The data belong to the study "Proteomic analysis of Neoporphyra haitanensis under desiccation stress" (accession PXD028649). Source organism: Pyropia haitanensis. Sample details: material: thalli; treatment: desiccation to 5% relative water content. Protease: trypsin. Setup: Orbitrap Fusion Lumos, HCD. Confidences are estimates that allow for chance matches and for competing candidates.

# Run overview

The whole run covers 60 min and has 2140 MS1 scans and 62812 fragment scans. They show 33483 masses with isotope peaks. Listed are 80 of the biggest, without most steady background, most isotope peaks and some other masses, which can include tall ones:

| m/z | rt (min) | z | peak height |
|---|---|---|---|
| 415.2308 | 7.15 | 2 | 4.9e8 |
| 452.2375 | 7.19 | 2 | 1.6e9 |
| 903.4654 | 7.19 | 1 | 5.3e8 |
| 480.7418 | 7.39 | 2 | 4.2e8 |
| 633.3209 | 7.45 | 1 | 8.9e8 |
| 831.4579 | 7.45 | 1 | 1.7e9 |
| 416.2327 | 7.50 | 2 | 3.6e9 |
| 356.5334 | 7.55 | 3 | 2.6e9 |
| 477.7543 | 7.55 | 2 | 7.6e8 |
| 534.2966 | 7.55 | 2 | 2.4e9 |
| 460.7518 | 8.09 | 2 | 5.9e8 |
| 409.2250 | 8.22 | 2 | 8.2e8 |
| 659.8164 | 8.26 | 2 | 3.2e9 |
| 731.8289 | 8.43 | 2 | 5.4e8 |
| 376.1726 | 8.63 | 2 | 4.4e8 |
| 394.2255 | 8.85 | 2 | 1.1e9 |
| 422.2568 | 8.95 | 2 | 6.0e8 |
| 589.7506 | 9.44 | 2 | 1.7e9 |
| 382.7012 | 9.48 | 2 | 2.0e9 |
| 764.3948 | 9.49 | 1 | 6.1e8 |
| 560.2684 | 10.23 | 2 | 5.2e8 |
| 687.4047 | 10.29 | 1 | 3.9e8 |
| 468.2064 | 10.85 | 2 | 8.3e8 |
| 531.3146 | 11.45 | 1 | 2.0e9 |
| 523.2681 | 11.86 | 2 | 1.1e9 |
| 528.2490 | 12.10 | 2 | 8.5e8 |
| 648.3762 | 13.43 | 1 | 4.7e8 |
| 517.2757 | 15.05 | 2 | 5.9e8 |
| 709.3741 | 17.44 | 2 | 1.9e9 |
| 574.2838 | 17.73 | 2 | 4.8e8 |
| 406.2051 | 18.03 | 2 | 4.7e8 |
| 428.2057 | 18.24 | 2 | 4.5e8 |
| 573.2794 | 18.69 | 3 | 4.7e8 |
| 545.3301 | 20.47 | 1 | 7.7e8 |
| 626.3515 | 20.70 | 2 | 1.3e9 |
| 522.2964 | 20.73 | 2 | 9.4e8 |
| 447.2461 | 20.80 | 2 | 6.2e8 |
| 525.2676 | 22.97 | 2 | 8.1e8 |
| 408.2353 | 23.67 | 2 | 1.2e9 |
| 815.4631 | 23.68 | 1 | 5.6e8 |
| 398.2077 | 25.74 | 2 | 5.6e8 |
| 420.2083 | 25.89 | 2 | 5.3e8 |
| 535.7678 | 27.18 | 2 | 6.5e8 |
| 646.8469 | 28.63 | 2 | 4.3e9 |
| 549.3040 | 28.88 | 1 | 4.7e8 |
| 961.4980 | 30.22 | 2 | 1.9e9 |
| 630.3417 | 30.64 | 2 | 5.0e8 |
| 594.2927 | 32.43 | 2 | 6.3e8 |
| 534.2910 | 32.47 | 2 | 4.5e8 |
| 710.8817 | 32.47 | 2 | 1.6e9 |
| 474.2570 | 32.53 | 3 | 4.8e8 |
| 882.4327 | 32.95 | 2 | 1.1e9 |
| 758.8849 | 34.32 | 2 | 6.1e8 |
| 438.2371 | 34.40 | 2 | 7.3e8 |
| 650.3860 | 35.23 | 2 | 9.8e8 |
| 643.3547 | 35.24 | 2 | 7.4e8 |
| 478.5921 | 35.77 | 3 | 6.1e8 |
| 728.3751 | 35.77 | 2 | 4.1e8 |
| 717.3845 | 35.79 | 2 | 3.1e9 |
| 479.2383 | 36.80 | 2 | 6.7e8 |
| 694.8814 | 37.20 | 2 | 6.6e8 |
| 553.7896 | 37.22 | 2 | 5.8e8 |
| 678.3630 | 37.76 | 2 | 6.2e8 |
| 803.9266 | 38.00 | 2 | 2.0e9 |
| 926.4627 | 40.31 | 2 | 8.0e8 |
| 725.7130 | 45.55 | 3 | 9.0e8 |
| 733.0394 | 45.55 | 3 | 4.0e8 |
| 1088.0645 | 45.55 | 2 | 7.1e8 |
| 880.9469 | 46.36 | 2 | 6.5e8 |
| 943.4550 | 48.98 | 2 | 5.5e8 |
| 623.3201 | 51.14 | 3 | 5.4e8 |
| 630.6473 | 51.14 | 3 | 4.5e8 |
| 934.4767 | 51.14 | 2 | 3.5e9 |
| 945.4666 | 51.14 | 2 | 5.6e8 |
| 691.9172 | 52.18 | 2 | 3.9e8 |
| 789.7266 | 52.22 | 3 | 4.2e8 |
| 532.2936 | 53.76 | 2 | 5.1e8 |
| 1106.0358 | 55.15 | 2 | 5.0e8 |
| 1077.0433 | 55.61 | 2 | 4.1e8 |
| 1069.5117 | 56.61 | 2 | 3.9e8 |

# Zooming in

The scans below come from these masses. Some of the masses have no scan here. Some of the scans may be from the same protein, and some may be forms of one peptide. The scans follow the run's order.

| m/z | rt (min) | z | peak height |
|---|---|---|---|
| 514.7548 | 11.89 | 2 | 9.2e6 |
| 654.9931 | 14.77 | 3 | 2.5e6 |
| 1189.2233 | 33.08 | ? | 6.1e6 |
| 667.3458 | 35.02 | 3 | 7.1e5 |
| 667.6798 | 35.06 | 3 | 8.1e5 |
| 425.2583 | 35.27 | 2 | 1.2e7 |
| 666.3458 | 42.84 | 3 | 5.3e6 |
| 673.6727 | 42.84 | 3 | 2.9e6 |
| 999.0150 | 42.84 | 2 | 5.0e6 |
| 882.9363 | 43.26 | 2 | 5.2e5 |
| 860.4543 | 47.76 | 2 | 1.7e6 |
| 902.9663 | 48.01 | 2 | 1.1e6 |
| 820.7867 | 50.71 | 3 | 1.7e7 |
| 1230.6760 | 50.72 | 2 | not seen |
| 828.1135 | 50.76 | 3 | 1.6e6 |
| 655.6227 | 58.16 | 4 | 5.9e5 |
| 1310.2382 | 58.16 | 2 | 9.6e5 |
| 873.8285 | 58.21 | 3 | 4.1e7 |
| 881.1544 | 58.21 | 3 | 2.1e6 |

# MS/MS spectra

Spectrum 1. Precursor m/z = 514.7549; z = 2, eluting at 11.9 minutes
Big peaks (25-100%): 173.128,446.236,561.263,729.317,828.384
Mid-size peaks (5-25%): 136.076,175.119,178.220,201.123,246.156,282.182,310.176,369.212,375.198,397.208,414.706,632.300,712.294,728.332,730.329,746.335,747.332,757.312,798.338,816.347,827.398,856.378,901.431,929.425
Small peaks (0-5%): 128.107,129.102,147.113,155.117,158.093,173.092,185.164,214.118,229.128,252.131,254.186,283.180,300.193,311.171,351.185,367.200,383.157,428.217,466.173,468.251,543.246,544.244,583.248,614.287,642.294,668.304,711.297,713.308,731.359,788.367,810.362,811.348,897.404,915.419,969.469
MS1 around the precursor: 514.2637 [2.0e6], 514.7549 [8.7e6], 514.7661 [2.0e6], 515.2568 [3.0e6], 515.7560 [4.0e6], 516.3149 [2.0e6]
Putative peptide: VPEAADAEAR
Certainty: high
Labelled peaks:
  446.236 y4
  561.263 y5
  246.156 y2
  632.300 y6
  175.119 y1
  369.212 a4
  375.198 y3
  397.208 b4
  929.425 y9
  614.287 y6-H2O
  229.128 y2-NH3
  468.251 b5
  158.093 y1-NH3

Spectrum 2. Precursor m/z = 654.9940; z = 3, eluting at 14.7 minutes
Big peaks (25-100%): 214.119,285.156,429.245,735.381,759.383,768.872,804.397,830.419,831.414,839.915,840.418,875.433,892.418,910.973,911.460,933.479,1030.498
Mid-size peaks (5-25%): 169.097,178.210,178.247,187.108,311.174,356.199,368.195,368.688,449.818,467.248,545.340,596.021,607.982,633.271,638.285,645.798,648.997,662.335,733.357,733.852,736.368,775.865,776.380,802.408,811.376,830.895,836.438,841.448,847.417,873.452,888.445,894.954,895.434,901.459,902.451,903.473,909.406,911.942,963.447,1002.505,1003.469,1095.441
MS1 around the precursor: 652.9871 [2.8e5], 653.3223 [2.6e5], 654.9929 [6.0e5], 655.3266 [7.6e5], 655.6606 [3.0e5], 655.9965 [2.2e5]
Putative peptide: AAAAAAAQAADATAAAAREAAR plus a sodium ion in place of a proton (+21.982 Da), site not determined
Certainty: low
Labelled peaks:
  840.418 y18++ isotope
  839.915 y18++
  804.397 y17++
  214.119 b3
  875.433 y19++
  831.414 y18-NH3++
  768.872 y16++
  285.156 b4
  759.383 b18++
  902.451 y20-NH3++
  356.199 b5
  733.852 y15++ isotope
  648.997 parent-H2O+++
  733.357 y15++

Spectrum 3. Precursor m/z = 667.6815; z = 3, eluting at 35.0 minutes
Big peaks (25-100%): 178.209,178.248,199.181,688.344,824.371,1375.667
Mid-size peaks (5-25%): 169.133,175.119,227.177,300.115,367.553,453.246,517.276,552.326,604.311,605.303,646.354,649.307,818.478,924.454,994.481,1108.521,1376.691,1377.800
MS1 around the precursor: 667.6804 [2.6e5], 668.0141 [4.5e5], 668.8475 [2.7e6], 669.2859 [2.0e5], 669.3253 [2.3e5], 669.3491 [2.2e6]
Putative peptide: LLSDPVPGINAVPHDDNAR isolated at M+1
Certainty: fairly high
Labelled peaks:
  824.371 y7
  688.344 y13++
  199.181 a2
  227.177 b2
  994.481 y9
  453.246 int PGINA
  1108.521 y10
  175.119 y1

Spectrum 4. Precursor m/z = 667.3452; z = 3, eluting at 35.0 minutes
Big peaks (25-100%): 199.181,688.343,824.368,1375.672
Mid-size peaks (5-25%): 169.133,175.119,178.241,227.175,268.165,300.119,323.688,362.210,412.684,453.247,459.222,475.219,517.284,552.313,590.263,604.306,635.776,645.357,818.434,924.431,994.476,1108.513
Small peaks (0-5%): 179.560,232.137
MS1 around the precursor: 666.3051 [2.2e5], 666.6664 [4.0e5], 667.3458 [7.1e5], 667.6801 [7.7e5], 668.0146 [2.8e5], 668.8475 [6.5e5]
Putative peptide: LLSDPVPGINAVPHDDNAR
Certainty: fairly high
Labelled peaks:
  824.368 y7
  688.343 y13++
  199.181 a2
  1375.672 y13
  1108.513 y10
  552.313 int PGINAV
  227.175 b2
  453.247 int PGINA
  300.119 int SDP
  175.119 y1
  590.263 y5
  994.476 y9
  475.219 y4
  412.684 y7++
  268.165 int PGI

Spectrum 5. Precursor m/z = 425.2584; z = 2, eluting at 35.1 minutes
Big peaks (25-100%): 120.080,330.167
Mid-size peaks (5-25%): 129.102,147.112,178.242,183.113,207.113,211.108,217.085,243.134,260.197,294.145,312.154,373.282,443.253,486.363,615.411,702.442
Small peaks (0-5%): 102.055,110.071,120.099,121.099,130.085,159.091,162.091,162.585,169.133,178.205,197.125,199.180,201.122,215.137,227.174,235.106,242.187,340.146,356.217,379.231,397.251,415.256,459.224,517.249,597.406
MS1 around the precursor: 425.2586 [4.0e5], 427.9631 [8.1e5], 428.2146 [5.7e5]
Putative peptide: FSELILK
Certainty: high
Labelled peaks:
  120.080 F immonium
  330.167 int SEL
  702.442 y6
  260.197 y2
  207.113 a2
  147.112 y1
  443.253 int SELI
  373.282 y3
  615.411 y5
  129.102 y1-H2O
  486.363 y4
  312.154 int SEL-H2O
  243.134 int EL
  130.085 y1-NH3
  356.217 int ELI
  227.174 int LI
  235.106 b2
  242.187 y2-H2O
  597.406 y5-H2O
  199.180 int LI-CO
  459.224 b4-H2O
  102.055 E immonium

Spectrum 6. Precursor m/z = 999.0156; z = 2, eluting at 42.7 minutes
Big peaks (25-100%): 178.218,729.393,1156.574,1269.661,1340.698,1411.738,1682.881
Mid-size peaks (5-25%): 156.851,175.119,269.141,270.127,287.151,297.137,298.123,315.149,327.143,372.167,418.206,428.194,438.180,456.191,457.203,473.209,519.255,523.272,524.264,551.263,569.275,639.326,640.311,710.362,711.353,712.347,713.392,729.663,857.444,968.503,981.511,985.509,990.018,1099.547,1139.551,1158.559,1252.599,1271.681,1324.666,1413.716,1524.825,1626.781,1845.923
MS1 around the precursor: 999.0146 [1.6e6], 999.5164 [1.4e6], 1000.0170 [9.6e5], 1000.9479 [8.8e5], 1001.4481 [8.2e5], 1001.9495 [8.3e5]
Putative peptide: QWGTLAALGNQQPITNER
Certainty: high
Labelled peaks:
  1156.574 y10
  729.393 y6
  1340.698 y12
  1269.661 y11
  1411.738 y13
  1682.881 y16
  1524.825 y14
  456.191 b4-NH3
  990.018 parent-H2O++
  287.151 a2
  640.311 b6-NH3
  1099.547 y9
  519.255 y4
  985.509 y8
  857.444 y7
  710.362 b7-H2O
  298.123 b2-NH3
  418.206 y3
  315.149 b2
  569.275 b5-NH3
  175.119 y1
  1139.551 y10-NH3
  639.326 b6-H2O
  372.167 b3
  473.209 b4
  711.353 b7-NH3
  297.137 b2-H2O

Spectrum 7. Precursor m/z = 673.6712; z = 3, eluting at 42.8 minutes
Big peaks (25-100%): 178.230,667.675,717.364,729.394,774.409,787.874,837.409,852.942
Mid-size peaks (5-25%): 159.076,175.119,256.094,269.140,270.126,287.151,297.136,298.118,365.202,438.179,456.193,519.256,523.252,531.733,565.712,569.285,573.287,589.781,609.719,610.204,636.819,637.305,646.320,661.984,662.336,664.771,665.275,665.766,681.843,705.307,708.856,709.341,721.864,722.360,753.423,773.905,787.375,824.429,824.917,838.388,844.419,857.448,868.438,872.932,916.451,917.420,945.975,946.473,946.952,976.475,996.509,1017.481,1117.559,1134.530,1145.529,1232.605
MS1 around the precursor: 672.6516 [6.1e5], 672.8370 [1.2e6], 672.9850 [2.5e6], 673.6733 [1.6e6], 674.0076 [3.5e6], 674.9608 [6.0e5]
Putative peptide: no peptide assigned

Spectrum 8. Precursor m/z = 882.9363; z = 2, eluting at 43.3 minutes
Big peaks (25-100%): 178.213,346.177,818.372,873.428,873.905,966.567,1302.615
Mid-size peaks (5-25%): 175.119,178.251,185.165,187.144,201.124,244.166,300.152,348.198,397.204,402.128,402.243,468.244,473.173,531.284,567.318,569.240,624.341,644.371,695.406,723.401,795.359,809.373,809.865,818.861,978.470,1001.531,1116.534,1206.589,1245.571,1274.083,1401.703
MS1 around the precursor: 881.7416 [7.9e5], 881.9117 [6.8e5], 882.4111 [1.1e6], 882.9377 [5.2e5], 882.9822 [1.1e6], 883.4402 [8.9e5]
Putative peptide: none found

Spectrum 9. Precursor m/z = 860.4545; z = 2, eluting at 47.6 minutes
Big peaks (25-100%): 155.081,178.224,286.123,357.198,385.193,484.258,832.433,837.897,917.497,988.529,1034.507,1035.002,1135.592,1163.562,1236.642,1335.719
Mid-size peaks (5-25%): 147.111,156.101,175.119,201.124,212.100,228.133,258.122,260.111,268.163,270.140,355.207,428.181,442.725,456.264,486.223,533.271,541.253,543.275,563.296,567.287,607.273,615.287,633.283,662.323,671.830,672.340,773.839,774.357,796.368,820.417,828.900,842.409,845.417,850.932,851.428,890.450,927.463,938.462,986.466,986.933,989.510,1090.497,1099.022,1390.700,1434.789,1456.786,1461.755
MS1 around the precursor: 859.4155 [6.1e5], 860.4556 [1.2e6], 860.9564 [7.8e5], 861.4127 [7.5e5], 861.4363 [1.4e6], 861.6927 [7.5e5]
Putative peptide: PGMVVTFAPSGLSTEVK
Certainty: high
Labelled peaks:
  917.497 y9
  286.123 b3
  1236.642 y12
  385.193 b4
  357.198 a4
  988.529 y10
  1135.592 y11
  1335.719 y13
  155.081 b2
  484.258 b5
  1434.789 y14
  456.264 a5
  563.296 y5
  258.122 a3
  567.287 b6-H2O
  147.111 y1
  543.275 int PSGLST

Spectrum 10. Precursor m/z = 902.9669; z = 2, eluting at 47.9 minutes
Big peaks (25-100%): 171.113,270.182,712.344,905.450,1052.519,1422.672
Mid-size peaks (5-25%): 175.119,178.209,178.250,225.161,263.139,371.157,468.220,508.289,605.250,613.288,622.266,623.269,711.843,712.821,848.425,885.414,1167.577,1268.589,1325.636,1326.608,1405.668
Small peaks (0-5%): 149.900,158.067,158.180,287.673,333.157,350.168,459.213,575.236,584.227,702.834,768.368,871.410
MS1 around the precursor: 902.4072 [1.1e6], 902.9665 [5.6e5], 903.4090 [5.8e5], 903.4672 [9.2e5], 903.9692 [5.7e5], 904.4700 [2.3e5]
Putative peptide: VAVLPGTDFGPGGEGYLR
Certainty: high
Labelled peaks:
  1422.672 y14
  270.182 b3
  1052.519 y10
  712.344 y14++ isotope
  171.113 b2
  905.450 y9
  711.843 y14++
  848.425 y8
  371.157 int PGTD
  1325.636 y13
  508.289 y4
  1268.589 y12
  175.119 y1
  768.368 y15++
  702.834 y14-H2O++

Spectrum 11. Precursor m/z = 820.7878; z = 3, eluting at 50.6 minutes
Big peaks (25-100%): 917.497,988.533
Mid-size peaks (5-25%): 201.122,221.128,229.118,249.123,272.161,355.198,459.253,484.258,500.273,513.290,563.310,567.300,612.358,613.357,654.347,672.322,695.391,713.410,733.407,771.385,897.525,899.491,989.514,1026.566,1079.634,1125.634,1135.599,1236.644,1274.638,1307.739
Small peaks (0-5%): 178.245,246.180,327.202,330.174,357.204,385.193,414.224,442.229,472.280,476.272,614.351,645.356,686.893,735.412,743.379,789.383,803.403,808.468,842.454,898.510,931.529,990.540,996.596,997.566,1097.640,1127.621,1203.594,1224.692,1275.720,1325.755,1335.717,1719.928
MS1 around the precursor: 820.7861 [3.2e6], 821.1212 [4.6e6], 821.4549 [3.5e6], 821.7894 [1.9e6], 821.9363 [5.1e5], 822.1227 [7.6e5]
Compared with scan 9, the neutral mass is about 740.45 Da heavier. Recurring here: that scan's y9, y10, y11, y12 and y13. Moved by the same mass: scan 9's b3 to 1026.566 (b10 here), b4 to 1125.634 (b11 here), b5 to 1224.692 (b12 here).
Putative peptide: VETGLIKPGMVVTFAPSGLSTEVK
Certainty: high
Labelled peaks:
  917.497 y9
  988.533 y10
  229.118 b2
  459.253 y9++
  201.122 a2
  1135.599 y11
  1236.644 y12
  1125.634 b11
  733.407 y7
  563.310 y5
  500.273 b5
  613.357 b6
  1026.566 b10
  1307.739 b13-H2O
  272.161 int TGL
  221.128 int TF-CO
  249.123 int TF
  355.198 int PSGL
  484.258 int PGMVV
  899.491 y9-H2O
  476.272 y4
  385.193 int PGMV
  1224.692 b12
  1719.928 y17
  246.180 y2
  1097.640 a11
  472.280 a5
  1335.717 y13
  1325.755 b13
  803.403 y8-NH3
  442.229 int PSGLS

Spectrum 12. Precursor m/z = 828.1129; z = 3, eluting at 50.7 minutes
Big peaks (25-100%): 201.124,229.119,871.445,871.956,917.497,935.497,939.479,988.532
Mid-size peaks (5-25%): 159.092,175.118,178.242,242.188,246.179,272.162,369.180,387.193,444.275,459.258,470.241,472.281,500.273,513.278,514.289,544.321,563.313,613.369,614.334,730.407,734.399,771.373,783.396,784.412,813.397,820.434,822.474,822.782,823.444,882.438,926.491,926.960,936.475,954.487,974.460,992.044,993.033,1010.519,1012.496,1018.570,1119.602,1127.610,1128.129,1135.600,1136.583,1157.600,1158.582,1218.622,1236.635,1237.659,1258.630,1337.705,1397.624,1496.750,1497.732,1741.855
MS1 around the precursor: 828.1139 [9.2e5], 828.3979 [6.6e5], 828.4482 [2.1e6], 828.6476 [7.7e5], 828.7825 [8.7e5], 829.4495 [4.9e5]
Against scan 11, the neutral mass is about 21.98 Da heavier. The peaks in common include scan 11's b2, b5 and y2. Moved by the same mass, divided by the ion's charge: scan 11's y9 to 939.479, y9++ to 470.241, y10 to 1010.519, y11 to 1157.600, y12 to 1258.630.
Putative peptide: VETGLIKPGMVVTFAPSGLSTEVK and a sodium ion in place of a proton (+21.982 Da), position not fixed by the fragments
Certainty: fairly high
Labelled peaks:
  229.119 b2
  201.124 a2
  939.479 y9
  935.497 y18++
  871.445 y17++
  1741.855 y17
  1258.630 y12
  246.179 y2
  1157.600 y11
  272.162 int TGL
  1010.519 y10
  1127.610 y22++
  500.273 b5
  993.033 b20++
  387.193 b4
  369.180 b4-H2O
  926.491 y18-H2O++
  472.281 a5
  926.960 y18-NH3++
  470.241 y9++
  563.313 b11++
  992.044 y19++

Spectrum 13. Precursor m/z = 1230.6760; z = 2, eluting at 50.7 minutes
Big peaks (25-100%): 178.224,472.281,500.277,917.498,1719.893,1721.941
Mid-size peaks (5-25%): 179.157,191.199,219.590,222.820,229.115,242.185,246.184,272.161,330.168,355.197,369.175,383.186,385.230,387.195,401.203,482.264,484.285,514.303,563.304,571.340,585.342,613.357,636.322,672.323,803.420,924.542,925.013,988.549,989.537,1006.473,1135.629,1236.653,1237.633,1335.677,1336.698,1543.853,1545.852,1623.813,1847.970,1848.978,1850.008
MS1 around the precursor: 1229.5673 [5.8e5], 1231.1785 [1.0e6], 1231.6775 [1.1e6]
Same neutral mass as scan 11, at another charge and at about the same time. The peaks in common include scan 11's b5, b6, y2, y5, y9, y10, y12 and y17.
Putative peptide: VETGLIKPGMVVTFAPSGLSTEVK
Certainty: fairly high
Labelled peaks:
  1719.893 y17
  917.498 y9
  500.277 b5
  472.281 a5
  1236.653 y12
  988.549 y10
  272.161 int TGL
  1543.853 b15
  1848.978 y18 isotope
  401.203 int ETGL
  387.195 b4
  563.304 y5
  613.357 b6
  1847.970 y18
  482.264 b5-H2O
  355.197 int PSGL
  242.185 int IK
  369.175 b4-H2O
  803.420 y8-NH3
  330.168 b3
  246.184 y2
  229.115 b2

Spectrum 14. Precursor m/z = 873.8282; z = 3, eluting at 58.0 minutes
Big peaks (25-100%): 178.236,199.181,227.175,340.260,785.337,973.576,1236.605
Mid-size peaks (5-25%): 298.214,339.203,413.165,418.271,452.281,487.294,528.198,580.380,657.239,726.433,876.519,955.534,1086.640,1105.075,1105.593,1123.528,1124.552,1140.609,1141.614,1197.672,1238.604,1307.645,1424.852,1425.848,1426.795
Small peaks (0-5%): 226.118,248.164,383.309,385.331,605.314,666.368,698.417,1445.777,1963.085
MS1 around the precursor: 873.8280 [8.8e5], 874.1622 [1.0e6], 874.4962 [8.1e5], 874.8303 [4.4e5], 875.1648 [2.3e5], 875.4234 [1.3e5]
Putative peptide: LLLAPGEEDEKPAGLIPPLTFGLTK
Certainty: fairly high
Labelled peaks:
  973.576 y9
  227.175 b2
  199.181 a2
  340.260 b3
  1425.848 y14 isotope
  1424.852 y14
  487.294 y9++
  876.519 y8
  1105.075 y21++
  528.198 int PGEED
  413.165 int PGEE
  1086.640 y10
  298.214 int LLA
  657.239 int PGEEDE
  339.203 int LAPG
  418.271 y4
  1140.609 y22++
  226.118 int APG
  248.164 y2

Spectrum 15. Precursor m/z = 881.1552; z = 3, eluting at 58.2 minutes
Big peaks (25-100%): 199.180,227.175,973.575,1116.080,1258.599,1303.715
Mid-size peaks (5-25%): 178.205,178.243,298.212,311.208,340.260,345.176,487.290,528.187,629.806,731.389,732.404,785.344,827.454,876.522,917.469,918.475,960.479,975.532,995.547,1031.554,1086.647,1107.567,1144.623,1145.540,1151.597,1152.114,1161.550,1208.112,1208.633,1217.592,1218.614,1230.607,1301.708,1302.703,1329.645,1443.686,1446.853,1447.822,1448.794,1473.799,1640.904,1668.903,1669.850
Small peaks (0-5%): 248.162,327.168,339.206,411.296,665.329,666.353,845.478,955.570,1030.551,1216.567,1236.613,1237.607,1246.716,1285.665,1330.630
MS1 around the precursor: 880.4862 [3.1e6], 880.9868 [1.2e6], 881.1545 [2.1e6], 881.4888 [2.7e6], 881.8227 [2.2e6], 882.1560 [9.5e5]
Putative peptide: LLLAPGEEDEKPAGLIPPLTFGLTK + a sodium ion in place of a proton (+21.982 Da) (site open)
Certainty: low
Labelled peaks:
  973.575 y9
  227.175 b2
  199.180 a2
  1116.080 y21++
  340.260 b3
  487.290 y9++
  876.522 y8
  1217.592 b11
  1151.597 y22++
  960.479 b9
  1086.647 y10
  298.212 int LLA
  1668.903 b16
  1107.567 y21-NH3++
  955.570 y9-H2O
  339.206 int LAPG
  248.162 y2
  411.296 b4
  1030.551 b20-NH3++

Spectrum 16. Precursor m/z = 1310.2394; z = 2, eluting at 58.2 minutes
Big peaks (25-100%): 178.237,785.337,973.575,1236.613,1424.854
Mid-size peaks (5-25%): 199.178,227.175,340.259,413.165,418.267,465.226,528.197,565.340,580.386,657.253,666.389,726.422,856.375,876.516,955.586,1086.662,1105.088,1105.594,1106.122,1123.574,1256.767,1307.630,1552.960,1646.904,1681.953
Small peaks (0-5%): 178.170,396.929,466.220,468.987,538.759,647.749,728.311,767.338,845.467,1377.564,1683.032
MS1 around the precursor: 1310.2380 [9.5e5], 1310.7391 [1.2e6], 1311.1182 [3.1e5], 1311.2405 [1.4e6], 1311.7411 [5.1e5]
The same neutral mass as scan 14, at another charge and at about the same time. Recurring here: that scan's b2, b3, y4, y8, y9, y10, y14 and y21++.
Putative peptide: LLLAPGEEDEKPAGLIPPLTFGLTK
Certainty: high
Labelled peaks:
  973.575 y9
  1424.854 y14
  1105.594 y21++ isotope
  227.175 b2
  340.259 b3
  528.197 int PGEED
  876.516 y8
  1646.904 b16
  1105.088 y21++
  565.340 y5
  413.165 int PGEE
  199.178 a2
  666.389 y6
  418.267 y4
  1086.662 y10
  1552.960 y15
  1256.767 y12

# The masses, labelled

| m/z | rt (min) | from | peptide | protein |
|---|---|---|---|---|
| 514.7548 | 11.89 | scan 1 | VPEAADAEAR | Uncharacterized protein (A0ACC3C4G5) |
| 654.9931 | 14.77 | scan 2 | AAAAAAAQAADATAAAAREAAR + a sodium ion in place of a proton (+21.982 Da) (site open) (only a guess) | Uncharacterized protein (A0ACC3C4G5), if the peptide is right |
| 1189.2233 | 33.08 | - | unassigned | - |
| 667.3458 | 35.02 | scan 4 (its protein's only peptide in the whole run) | LLSDPVPGINAVPHDDNAR | Uncharacterized protein (A0ACC3BNX4) (rests on one peptide) |
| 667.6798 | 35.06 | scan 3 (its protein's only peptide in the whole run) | LLSDPVPGINAVPHDDNAR isolated at M+1 | Uncharacterized protein (A0ACC3BNX4) (rests on one peptide) |
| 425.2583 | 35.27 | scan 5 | FSELILK | Elongation factor 1-alpha (Q8LPC4) |
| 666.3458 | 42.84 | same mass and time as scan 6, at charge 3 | QWGTLAALGNQQPITNER | Uncharacterized protein (A0ACC3CB70) |
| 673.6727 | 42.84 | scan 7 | unassigned | - |
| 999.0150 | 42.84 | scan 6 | QWGTLAALGNQQPITNER | Uncharacterized protein (A0ACC3CB70) |
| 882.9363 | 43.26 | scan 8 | unassigned | - |
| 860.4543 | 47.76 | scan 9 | PGMVVTFAPSGLSTEVK | Elongation factor 1-alpha (Q8LPC4) |
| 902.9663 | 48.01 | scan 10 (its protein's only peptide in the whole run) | VAVLPGTDFGPGGEGYLR | Uncharacterized protein (A0ACC3C6R2) (rests on one peptide) |
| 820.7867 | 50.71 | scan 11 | VETGLIKPGMVVTFAPSGLSTEVK | Elongation factor 1-alpha (Q8LPC4) |
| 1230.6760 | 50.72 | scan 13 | VETGLIKPGMVVTFAPSGLSTEVK | Elongation factor 1-alpha (Q8LPC4) |
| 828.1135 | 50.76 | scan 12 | VETGLIKPGMVVTFAPSGLSTEVK, carrying a sodium ion in place of a proton (+21.982 Da) at an undetermined site | Elongation factor 1-alpha (Q8LPC4) |
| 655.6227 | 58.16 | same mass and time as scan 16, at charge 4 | LLLAPGEEDEKPAGLIPPLTFGLTK | Uncharacterized protein (A0ACC3CB70) |
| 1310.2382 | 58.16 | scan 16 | LLLAPGEEDEKPAGLIPPLTFGLTK | Uncharacterized protein (A0ACC3CB70) |
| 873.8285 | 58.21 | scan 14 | LLLAPGEEDEKPAGLIPPLTFGLTK | Uncharacterized protein (A0ACC3CB70) |
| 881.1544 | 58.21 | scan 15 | LLLAPGEEDEKPAGLIPPLTFGLTK plus a sodium ion in place of a proton (+21.982 Da), site not determined (only a guess) | Uncharacterized protein (A0ACC3CB70), if the peptide is right |

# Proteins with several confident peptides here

- Scans 5, 9, 11, 12 and 13: 3 peptides of Elongation factor 1-alpha (Q8LPC4, Pyropia yezoensis). These scans cover residues 259-282 and 364-370 of its 449 residues.
- Scans 6, 14 and 16: 2 peptides of Uncharacterized protein (I4F81_009612, A0ACC3CB70, Pyropia yezoensis). These scans cover residues 113-130 and 158-182 of its 223 residues. Scan 15 may belong here too.